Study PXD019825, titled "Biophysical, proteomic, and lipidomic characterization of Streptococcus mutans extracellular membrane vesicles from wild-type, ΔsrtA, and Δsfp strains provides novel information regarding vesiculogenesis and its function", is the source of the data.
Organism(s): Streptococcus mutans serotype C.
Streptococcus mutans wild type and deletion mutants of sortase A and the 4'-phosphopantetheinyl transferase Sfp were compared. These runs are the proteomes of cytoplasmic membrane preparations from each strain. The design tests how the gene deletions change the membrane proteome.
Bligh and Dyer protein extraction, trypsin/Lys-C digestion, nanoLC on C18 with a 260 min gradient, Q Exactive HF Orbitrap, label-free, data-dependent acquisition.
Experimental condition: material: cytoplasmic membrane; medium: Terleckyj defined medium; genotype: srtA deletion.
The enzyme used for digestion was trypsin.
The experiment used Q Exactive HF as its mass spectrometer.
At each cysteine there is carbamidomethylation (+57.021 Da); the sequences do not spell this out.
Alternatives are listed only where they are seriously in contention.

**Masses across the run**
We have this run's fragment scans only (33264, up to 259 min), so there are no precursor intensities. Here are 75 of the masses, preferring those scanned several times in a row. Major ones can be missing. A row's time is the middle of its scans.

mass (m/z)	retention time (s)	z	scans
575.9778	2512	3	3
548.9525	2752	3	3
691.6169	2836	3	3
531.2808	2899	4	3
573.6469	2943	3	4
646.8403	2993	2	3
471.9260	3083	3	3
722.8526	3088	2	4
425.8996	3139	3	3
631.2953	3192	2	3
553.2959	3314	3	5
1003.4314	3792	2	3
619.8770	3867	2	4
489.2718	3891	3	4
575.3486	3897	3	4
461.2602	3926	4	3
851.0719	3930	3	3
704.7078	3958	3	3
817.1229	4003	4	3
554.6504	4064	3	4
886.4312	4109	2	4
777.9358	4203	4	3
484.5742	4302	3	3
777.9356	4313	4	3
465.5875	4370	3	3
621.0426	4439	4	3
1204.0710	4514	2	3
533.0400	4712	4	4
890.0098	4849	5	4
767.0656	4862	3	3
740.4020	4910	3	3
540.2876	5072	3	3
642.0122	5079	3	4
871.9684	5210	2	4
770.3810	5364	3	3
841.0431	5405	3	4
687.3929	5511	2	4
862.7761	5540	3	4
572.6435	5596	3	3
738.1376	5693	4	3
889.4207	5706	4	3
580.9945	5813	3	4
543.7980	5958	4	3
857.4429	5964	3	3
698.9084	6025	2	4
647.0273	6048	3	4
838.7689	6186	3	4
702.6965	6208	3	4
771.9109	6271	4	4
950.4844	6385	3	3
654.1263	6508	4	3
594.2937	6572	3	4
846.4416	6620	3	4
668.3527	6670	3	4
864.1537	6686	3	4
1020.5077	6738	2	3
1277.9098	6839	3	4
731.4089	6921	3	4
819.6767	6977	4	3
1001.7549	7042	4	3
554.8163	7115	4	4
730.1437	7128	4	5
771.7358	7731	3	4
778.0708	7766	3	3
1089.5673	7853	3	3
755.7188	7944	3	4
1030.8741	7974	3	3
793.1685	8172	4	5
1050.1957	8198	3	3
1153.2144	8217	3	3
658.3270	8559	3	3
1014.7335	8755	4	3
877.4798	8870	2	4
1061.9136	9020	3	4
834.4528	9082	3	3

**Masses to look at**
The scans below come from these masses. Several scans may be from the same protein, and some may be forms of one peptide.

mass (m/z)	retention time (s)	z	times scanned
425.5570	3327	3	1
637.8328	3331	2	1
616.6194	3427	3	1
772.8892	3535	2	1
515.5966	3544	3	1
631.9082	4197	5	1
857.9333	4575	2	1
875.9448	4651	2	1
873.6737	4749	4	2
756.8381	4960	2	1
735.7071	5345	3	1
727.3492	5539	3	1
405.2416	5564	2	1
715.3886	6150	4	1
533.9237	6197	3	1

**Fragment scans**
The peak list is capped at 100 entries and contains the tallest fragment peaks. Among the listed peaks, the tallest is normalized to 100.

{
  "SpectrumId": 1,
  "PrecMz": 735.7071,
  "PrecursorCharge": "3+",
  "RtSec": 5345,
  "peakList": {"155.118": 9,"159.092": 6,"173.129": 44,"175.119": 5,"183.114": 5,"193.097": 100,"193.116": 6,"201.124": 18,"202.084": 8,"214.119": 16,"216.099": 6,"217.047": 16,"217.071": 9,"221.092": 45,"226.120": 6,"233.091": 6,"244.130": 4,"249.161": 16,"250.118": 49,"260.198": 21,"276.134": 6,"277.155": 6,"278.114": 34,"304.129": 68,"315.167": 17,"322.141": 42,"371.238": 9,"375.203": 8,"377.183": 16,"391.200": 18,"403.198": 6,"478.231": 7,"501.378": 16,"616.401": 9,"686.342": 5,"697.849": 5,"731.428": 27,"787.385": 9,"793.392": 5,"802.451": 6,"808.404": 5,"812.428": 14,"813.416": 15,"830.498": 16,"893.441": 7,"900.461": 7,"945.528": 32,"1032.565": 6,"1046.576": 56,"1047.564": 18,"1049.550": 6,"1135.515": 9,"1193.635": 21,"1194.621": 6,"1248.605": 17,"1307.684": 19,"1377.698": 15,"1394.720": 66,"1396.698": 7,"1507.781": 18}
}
Candidate: GYTVNYISNFTDVDDKIIK, 99%
From: Cysteine--tRNA ligase (cysS, Q8DWA9)
Peak identities: TV-CO internal = 173.13; TV-H2O internal = 183.11; a2 = 193.10; TV internal = 201.12; SN internal = 202.08; VN internal = 214.12; b2 = 221.09; DK internal = 244.13; YI-CO internal = 249.16; NY-CO internal = 250.12; y2 = 260.20; YI internal = 277.16; NY internal = 278.11; b3-H2O = 304.13; TVN internal = 315.17; b3 = 322.14; VNY internal = 377.18; NYI internal = 391.20; b4-H2O = 403.20; YTVN internal = 478.23; y4 = 501.38; y5 = 616.40; y6 = 731.43; b7-H2O = 793.39; y7 = 830.50; y8 = 945.53; y9 = 1046.58; y10 = 1193.64; y11 = 1307.68; y12-NH3 = 1377.70; y12 = 1394.72; y13 = 1507.78

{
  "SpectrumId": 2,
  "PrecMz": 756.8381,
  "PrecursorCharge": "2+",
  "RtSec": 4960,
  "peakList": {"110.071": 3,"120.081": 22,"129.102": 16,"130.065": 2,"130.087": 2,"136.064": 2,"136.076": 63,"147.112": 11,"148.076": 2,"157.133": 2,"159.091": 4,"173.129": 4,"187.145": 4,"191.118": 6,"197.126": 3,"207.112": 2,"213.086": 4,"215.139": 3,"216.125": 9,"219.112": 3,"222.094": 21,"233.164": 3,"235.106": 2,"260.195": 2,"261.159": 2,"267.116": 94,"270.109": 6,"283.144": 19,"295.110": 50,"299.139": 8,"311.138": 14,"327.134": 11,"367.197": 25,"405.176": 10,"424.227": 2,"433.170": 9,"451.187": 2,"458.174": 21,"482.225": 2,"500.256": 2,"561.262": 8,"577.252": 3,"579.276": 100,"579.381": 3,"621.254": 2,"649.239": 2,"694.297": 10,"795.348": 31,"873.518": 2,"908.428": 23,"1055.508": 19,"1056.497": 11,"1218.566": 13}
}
Candidate: MYYFITDPDGYK, 99%
From: Aldoketomutase (lguL, Q8DSZ8)
Peak identities: immonium F = 120.08; y1-H2O = 129.10; y1-NH3 = 130.09; immonium Y = 136.08; y1 = 147.11; IT-CO internal = 187.15; IT-H2O internal = 197.13; DP internal = 213.09; IT internal = 215.14; FI-CO internal = 233.16; FI internal = 261.16; a2 = 267.12; PDG internal = 270.11; YF-CO internal = 283.14; b2 = 295.11; YY-CO internal = 299.14; YF internal = 311.14; YY internal = 327.13; y3 = 367.20; PDGY internal = 433.17; b3 = 458.17; y4 = 482.23; y5-H2O = 561.26; y5 = 579.28; y6 = 694.30; y7 = 795.35; y8 = 908.43; y9 = 1055.51; y10 = 1218.57

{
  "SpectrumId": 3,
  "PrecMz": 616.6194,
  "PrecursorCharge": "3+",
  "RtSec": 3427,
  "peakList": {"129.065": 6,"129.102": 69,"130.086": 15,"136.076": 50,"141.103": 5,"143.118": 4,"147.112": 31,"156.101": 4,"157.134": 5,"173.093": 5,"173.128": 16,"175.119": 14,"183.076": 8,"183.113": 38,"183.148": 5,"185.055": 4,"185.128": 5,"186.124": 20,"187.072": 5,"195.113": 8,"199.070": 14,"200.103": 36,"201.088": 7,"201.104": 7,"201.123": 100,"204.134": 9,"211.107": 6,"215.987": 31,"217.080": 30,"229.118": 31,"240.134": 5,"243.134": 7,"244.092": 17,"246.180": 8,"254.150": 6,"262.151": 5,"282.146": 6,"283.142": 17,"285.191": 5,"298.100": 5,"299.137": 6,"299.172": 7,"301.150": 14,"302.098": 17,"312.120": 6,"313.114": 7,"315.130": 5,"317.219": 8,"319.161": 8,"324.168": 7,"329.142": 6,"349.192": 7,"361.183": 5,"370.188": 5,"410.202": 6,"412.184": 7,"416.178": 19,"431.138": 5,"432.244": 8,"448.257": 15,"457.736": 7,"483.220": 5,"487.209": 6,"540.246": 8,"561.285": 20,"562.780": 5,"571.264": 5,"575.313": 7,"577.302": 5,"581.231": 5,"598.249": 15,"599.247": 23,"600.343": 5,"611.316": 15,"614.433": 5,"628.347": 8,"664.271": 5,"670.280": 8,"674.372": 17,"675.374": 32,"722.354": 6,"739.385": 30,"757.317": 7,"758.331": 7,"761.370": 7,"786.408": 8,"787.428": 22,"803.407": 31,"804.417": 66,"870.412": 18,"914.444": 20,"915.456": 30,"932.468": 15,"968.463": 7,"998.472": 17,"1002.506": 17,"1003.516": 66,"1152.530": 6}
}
Candidate: KGVYYQMQTAQDSLES, 90%
From: ABC transporter ATP-binding protein (IGS65_002855, A0AAX1K3S8)
Peak identities: immonium Y = 136.08; b2 = 186.12; y2-H2O = 217.08; b3 = 285.19; b6-H2O 2+ = 361.18; b6 2+ = 370.19; b4 = 448.26; b5 = 611.32; b6-NH3 = 722.35; b6 = 739.39; b7 = 870.41; b8 = 998.47; b10-H2O = 1152.53

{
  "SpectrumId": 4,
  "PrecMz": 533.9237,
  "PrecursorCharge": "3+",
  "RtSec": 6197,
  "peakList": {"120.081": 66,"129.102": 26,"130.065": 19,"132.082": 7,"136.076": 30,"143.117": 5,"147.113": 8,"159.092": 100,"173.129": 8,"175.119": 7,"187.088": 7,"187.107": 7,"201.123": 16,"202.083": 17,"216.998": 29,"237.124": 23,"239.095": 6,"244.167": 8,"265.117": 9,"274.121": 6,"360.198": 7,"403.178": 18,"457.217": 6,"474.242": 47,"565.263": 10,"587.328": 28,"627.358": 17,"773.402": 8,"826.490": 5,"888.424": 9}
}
Candidate: TYSNVFDWLNGQR, 99%
From: YSIRK-type signal peptide-containing protein (IGS65_004230, A0AAX1K4H8)
Peak identities: immonium F = 120.08; immonium Y = 136.08; immonium W = 159.09; y1 = 175.12; SN internal = 202.08; a2 = 237.12; b2 = 265.12; y3 = 360.20; y4-NH3 = 457.22; y4 = 474.24; b5 = 565.26; y5 = 587.33; y6 = 773.40; y7 = 888.42

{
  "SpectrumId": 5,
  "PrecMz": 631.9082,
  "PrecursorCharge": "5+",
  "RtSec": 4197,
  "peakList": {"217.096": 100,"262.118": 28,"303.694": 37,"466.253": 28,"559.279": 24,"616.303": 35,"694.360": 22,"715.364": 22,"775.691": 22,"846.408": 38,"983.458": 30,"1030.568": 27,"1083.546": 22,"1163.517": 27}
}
Candidate: NVIEFNIPHADHGSENQGIVHMVGPETGR via the M+1 peak, 45% or NVIEFNIPHADHGSEN[Deamidated]QGIVHMVGPETGR, 5%
The extra dalton could be deamidation or an isotope peak.
From: 3-isopropylmalate dehydratase large subunit (leuC, Q8DTG4), if the peptide is right
Peak identities for the first candidate: y5 = 559.28; y6 = 616.30; y7 = 715.36; y22 3+ = 775.69; y8 = 846.41; y9 = 983.46

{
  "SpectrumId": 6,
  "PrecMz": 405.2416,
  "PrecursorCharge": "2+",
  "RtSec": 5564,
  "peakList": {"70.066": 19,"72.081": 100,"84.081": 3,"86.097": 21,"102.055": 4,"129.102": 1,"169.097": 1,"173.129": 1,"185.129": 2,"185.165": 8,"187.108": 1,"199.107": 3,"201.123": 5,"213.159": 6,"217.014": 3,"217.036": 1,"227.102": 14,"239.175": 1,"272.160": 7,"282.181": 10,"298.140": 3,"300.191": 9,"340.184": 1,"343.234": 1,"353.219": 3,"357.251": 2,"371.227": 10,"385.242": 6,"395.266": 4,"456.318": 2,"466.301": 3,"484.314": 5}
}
Candidate: no peptide assigned

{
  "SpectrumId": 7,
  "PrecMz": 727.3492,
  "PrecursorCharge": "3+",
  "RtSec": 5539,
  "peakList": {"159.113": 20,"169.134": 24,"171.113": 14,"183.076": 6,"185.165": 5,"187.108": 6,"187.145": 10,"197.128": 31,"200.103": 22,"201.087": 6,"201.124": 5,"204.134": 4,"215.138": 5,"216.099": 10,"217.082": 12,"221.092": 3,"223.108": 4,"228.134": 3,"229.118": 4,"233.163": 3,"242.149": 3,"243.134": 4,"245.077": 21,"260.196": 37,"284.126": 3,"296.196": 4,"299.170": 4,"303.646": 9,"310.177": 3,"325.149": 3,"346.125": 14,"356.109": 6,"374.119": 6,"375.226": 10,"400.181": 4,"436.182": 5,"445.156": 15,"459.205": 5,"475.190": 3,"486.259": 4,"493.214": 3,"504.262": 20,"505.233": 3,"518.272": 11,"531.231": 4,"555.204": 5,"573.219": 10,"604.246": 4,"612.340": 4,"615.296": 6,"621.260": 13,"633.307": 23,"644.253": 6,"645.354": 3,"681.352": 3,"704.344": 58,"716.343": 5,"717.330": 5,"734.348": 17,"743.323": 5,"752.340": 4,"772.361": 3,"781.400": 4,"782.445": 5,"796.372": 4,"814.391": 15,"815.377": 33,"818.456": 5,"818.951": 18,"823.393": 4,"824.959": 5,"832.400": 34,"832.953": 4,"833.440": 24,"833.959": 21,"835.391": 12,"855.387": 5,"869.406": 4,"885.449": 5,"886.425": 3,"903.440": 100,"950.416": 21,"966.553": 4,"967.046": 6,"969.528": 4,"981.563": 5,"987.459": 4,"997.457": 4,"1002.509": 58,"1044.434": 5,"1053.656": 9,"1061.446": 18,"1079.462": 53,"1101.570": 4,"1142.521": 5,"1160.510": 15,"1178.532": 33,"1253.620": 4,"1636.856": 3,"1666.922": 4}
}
Candidate: unknown

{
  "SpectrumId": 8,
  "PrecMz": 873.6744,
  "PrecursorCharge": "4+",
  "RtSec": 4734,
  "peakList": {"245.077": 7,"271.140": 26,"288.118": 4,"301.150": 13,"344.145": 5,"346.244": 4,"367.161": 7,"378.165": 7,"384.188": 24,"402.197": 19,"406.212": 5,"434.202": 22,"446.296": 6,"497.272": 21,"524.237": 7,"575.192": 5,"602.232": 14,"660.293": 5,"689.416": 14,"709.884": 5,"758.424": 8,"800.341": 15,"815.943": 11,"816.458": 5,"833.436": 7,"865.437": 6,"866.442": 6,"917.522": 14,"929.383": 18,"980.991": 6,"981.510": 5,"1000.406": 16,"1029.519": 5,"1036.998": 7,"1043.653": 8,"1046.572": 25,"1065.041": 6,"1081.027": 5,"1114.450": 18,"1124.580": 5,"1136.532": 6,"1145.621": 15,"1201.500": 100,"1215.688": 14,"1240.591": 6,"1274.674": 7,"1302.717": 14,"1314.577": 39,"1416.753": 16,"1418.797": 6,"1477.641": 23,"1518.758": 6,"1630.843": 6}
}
Candidate: unknown
Some peaks fit a peptide that may have been co-isolated: AAQYISNAEFESMMR, charge 2, m/z 874.39; its peaks: b3 = 271.14; b4 = 434.20; y6 = 800.34; y7 = 929.38; y10 = 1201.50; y11 = 1314.58; y12 = 1477.64

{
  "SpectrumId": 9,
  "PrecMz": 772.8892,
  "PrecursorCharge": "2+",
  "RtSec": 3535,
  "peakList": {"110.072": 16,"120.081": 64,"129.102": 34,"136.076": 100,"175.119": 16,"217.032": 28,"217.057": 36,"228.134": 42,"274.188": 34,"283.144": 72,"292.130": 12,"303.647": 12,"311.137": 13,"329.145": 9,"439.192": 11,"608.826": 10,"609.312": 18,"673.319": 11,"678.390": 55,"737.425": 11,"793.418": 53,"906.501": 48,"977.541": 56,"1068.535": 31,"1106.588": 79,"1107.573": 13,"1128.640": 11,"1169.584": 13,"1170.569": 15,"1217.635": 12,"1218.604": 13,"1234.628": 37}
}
Candidate: FYQEALDFKEVR, 99%
From: Aldoketomutase (lguL, Q8DSZ8)
Peak identities: immonium F = 120.08; immonium Y = 136.08; y1 = 175.12; y2 = 274.19; a2 = 283.14; YQ internal = 292.13; b2 = 311.14; QEA internal = 329.15; b3 = 439.19; y10-H2O 2+ = 608.83; y10-NH3 2+ = 609.31; y5 = 678.39; y6 = 793.42; y7 = 906.50; y8 = 977.54; y9 = 1106.59; y10-NH3 = 1217.64; y10 = 1234.63

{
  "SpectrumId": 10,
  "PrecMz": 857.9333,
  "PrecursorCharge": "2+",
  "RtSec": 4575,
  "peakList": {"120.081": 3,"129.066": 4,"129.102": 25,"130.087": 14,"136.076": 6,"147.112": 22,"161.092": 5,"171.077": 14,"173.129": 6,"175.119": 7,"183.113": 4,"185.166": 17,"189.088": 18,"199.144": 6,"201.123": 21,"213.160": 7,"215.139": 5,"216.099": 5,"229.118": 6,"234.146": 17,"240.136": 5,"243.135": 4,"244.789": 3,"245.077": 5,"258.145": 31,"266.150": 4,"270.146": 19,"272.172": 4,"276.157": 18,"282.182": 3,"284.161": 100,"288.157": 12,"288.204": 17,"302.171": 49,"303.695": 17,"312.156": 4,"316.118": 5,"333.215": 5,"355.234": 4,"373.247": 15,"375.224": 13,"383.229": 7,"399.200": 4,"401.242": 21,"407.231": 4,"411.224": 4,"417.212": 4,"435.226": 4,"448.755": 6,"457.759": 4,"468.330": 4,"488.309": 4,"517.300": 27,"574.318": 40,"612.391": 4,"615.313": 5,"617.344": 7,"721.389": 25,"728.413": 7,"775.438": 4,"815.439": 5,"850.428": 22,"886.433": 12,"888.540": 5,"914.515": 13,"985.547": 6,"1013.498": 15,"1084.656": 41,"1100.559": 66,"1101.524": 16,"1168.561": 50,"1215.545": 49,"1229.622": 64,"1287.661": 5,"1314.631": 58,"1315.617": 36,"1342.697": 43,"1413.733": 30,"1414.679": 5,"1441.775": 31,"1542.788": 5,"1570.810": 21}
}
Candidate: TSLVVDSYEFGPSVSK, 99%
From: YSIRK-type signal peptide-containing protein (IGS65_004230, A0AAX1K4H8)
Peak identities: immonium F = 120.08; y1-H2O = 129.10; y1-NH3 = 130.09; immonium Y = 136.08; y1 = 147.11; a2 = 161.09; b2-H2O = 171.08; b2 = 189.09; y2 = 234.15; b3-H2O = 284.16; b3 = 302.17; y3 = 333.22; a4 = 373.25; b4-H2O = 383.23; b4 = 401.24; y8-NH3 2+ = 417.21; y5 = 517.30; y6 = 574.32; y7 = 721.39; y8 = 850.43; y9 = 1013.50; y11 = 1215.55; y12 = 1314.63

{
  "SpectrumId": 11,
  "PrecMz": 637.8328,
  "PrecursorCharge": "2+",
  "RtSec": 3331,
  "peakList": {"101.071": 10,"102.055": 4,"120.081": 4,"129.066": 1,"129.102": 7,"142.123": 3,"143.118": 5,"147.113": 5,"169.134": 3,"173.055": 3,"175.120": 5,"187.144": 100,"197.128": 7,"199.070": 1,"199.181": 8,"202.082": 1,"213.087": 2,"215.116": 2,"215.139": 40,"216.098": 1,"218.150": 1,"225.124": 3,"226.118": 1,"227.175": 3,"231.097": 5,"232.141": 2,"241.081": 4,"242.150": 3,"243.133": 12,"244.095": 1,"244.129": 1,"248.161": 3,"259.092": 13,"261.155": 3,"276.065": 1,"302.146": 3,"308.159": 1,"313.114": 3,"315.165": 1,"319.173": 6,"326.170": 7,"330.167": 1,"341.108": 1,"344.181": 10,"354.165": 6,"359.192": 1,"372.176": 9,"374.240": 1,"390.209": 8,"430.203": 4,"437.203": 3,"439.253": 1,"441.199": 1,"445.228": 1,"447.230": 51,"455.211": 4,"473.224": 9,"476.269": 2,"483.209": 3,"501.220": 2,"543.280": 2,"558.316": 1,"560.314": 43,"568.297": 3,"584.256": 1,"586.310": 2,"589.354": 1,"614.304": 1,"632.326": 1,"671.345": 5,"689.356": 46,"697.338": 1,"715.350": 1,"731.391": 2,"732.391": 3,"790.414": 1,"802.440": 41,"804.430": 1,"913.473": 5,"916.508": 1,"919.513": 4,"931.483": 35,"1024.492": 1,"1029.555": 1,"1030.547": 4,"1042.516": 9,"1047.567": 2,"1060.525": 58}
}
Candidate: TLEELEIGASGR, 99%
From: Cysteine--tRNA ligase (cysS, Q8DWA9)
Peak identities: GA-CO internal = 101.07; immonium E = 102.06; GA internal = 129.07; y1 = 175.12; a2 = 187.14; b2-H2O = 197.13; y2-NH3 = 215.12; b2 = 215.14; GAS internal = 216.10; LE-H2O internal = 225.12; EE-CO internal = 231.10; y2 = 232.14; EE-H2O internal = 241.08; IGA internal = 242.15; LE internal = 243.13; EE internal = 259.09; y3-NH3 = 302.15; y3 = 319.17; b3-H2O = 326.17; b3 = 344.18; LEE-H2O internal = 354.17; LEE internal = 372.18; y4 = 390.21; y5-NH3 = 430.20; a4 = 445.23; y5 = 447.23; b4-H2O = 455.21; b4 = 473.22; EELE internal = 501.22; a5 = 558.32; y6 = 560.31; b5-H2O = 568.30; b5 = 586.31; y7-H2O = 671.35; y7 = 689.36; b6-H2O = 697.34; b6 = 715.35; y8 = 802.44; y9-H2O = 913.47; y9 = 931.48; y10-H2O = 1042.52; y10 = 1060.53

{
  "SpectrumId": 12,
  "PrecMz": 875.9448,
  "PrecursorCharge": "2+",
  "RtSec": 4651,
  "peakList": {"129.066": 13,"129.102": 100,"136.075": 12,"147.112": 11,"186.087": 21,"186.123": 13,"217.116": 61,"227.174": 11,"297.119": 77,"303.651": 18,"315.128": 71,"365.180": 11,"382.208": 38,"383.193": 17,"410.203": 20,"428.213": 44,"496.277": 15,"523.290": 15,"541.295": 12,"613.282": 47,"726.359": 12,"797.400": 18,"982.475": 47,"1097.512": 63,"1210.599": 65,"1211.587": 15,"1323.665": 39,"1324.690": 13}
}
Candidate: EGQILLDGQAITDYSK, 99%
From: ABC transporter ATP-binding protein (IGS65_002855, A0AAX1K3S8)
Peak identities: y1-H2O = 129.10; immonium Y = 136.08; y1 = 147.11; GQ internal = 186.09; y2-NH3 = 217.12; IL internal = 227.17; b3-H2O = 297.12; b3 = 315.13; b4-H2O = 410.20; b4 = 428.21; b5-H2O = 523.29; b5 = 541.30; y5 = 613.28; y6 = 726.36; y7 = 797.40; y9 = 982.48; y10 = 1097.51; y11 = 1210.60; y12 = 1323.67

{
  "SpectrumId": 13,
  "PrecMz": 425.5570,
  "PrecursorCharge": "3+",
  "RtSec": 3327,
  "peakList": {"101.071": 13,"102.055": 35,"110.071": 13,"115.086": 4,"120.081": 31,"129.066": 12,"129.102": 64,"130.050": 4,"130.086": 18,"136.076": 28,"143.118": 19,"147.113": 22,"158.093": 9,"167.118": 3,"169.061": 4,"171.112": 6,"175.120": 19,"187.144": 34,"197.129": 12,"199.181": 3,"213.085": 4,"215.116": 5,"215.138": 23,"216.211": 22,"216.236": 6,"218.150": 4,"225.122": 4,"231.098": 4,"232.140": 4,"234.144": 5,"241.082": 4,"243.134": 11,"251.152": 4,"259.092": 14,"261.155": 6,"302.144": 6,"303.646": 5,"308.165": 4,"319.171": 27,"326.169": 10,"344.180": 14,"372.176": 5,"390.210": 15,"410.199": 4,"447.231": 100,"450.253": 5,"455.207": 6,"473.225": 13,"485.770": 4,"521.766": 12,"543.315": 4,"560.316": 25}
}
The same neutral mass as scan 11, in a different charge state and at about the same time. Shared peaks include that scan's b3, b4, y1, y2, y3, y4, y5 and y6.
Candidate: TLEELEIGASGR, 99%
From: Cysteine--tRNA ligase (cysS, Q8DWA9)
Peak identities: GA-CO internal = 101.07; immonium E = 102.06; GA internal = 129.07; IG-CO internal = 143.12; y1-NH3 = 158.09; IG internal = 171.11; y1 = 175.12; a2 = 187.14; b2-H2O = 197.13; y2-NH3 = 215.12; b2 = 215.14; LE-H2O internal = 225.12; EE-CO internal = 231.10; y2 = 232.14; EE-H2O internal = 241.08; LE internal = 243.13; EE internal = 259.09; y3-NH3 = 302.14; y3 = 319.17; b3-H2O = 326.17; b3 = 344.18; LEE internal = 372.18; y4 = 390.21; y5 = 447.23; b4-H2O = 455.21; b4 = 473.23; y10-H2O 2+ = 521.77; y6 = 560.32

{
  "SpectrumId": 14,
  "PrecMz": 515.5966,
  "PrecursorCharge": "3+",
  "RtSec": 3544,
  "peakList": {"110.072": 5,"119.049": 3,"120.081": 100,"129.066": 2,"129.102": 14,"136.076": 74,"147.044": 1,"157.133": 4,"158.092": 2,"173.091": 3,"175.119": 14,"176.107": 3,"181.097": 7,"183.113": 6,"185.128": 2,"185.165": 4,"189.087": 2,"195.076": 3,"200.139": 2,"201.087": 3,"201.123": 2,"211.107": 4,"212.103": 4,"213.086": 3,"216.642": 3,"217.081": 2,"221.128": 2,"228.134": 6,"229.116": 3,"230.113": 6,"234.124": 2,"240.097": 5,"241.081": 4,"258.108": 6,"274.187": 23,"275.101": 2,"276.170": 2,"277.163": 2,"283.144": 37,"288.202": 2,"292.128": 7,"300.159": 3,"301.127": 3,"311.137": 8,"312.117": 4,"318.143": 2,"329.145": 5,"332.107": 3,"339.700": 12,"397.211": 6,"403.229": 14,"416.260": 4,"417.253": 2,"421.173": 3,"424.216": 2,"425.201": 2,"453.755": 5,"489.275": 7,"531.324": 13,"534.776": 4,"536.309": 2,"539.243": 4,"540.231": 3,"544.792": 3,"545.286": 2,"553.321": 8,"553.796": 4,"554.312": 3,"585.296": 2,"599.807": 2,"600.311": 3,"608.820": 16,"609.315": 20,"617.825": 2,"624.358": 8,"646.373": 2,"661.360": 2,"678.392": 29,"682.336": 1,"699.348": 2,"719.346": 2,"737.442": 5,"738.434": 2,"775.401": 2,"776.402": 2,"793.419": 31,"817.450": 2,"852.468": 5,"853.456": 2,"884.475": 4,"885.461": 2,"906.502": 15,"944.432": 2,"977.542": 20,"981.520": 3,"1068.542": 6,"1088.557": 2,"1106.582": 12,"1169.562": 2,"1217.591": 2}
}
The same neutral mass as scan 9, in a different charge state and at about the same time. The peaks in common include that scan's b2, y1, y2, y5, y6, y7, y8 and y9.
Candidate: FYQEALDFKEVR, 99%
From: Aldoketomutase (lguL, Q8DSZ8)
Peak identities: immonium F = 120.08; immonium Y = 136.08; AL-CO internal = 157.13; y1-NH3 = 158.09; EA-CO internal = 173.09; y1 = 175.12; AL internal = 185.13; EA internal = 201.09; LD-CO internal = 201.12; LD internal = 229.12; QE-CO internal = 230.11; QE-H2O internal = 240.10; QE internal = 258.11; y2 = 274.19; FK internal = 276.17; a2 = 283.14; YQ internal = 292.13; b2 = 311.14; QEA internal = 329.15; y5 2+ = 339.70; y6 2+ = 397.21; y3 = 403.23; YQE internal = 421.17; y7 2+ = 453.76; y8 2+ = 489.28; y4 = 531.32; y9-H2O 2+ = 544.79; y9-NH3 2+ = 545.29; y9 2+ = 553.80; y10-H2O 2+ = 608.82; y10-NH3 2+ = 609.32; y10 2+ = 617.83; y5-NH3 = 661.36; y5 = 678.39; y6 = 793.42; y7 = 906.50; y8 = 977.54; y9 = 1106.58
Probably mixed in: LNFTSEDLAHQIR, charge 3, m/z 515.27; its peaks: b2 = 228.13; y2 = 288.20; y3 = 416.26; y4 = 553.32; y5 = 624.36; y6 = 737.44; y7 = 852.47; y9 = 1068.54

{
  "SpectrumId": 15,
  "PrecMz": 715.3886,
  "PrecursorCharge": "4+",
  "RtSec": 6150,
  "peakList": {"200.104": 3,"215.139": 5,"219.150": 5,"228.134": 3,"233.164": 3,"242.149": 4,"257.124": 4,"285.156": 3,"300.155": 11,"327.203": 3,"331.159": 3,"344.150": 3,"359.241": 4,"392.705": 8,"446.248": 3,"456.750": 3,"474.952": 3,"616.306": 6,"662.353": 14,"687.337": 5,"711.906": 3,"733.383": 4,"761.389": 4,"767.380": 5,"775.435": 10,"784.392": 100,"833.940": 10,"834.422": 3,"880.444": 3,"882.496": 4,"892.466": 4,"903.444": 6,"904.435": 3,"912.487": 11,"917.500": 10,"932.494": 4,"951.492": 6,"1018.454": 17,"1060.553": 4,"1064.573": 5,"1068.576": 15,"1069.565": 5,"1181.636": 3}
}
Candidate: ALSDKFIAAFKEDVAALGVKPATENPR, 90%
From: Cysteine--tRNA ligase (cysS, Q8DWA9)
Peak identities: VAA internal = 242.15; SDK internal = 331.16; y7 2+ = 392.71; y8 2+ = 456.75; y5 = 616.31; b6 = 662.35; y6 = 687.34; y14 2+ = 711.91; b7 = 775.44; y7 = 784.39; y16 2+ = 833.94; y8 = 912.49; b9 = 917.50; b10 = 1064.57; y10 = 1068.58

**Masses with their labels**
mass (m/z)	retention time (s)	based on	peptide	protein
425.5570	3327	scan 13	TLEELEIGASGR	cysS
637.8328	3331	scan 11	TLEELEIGASGR	cysS
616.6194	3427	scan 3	KGVYYQMQTAQDSLES	ABC transporter ATP-binding protein (A0AAX1K3S8)
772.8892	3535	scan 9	FYQEALDFKEVR	lguL
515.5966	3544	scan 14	FYQEALDFKEVR	lguL
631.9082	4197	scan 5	NVIEFNIPHADHGSENQGIVHMVGPETGR via the M+1 peak (only a guess)	leuC, if the peptide is right
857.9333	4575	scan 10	TSLVVDSYEFGPSVSK	YSIRK-type signal peptide-containing protein (A0AAX1K4H8)
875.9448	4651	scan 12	EGQILLDGQAITDYSK	ABC transporter ATP-binding protein (A0AAX1K3S8)
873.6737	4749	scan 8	unknown	-
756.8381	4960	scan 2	MYYFITDPDGYK	lguL
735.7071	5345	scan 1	GYTVNYISNFTDVDDKIIK	cysS
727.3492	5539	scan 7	unknown	-
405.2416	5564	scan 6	unknown	-
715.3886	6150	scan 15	ALSDKFIAAFKEDVAALGVKPATENPR	cysS
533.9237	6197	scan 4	TYSNVFDWLNGQR	YSIRK-type signal peptide-containing protein (A0AAX1K4H8)

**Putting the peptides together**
- Scans 1, 11, 13 and 15: 3 peptides of Cysteine--tRNA ligase (cysS, Q8DWA9). These scans cover residues 58-76, 87-113 and 158-169 of its 447 residues.
- Scans 2, 9 and 14: 2 peptides of Aldoketomutase (lguL, Q8DSZ8). These scans cover residues 19-30 and 107-118 of its 130 residues.
- Scans 3 and 12: 2 peptides of ABC transporter ATP-binding protein (IGS65_002855, A0AAX1K3S8). These scans cover residues 395-410 and 566-581 of its 581 residues.
- Scans 4 and 10: 2 peptides of YSIRK-type signal peptide-containing protein (IGS65_004230, A0AAX1K4H8). These scans cover residues 307-322 and 712-724 of its 726 residues.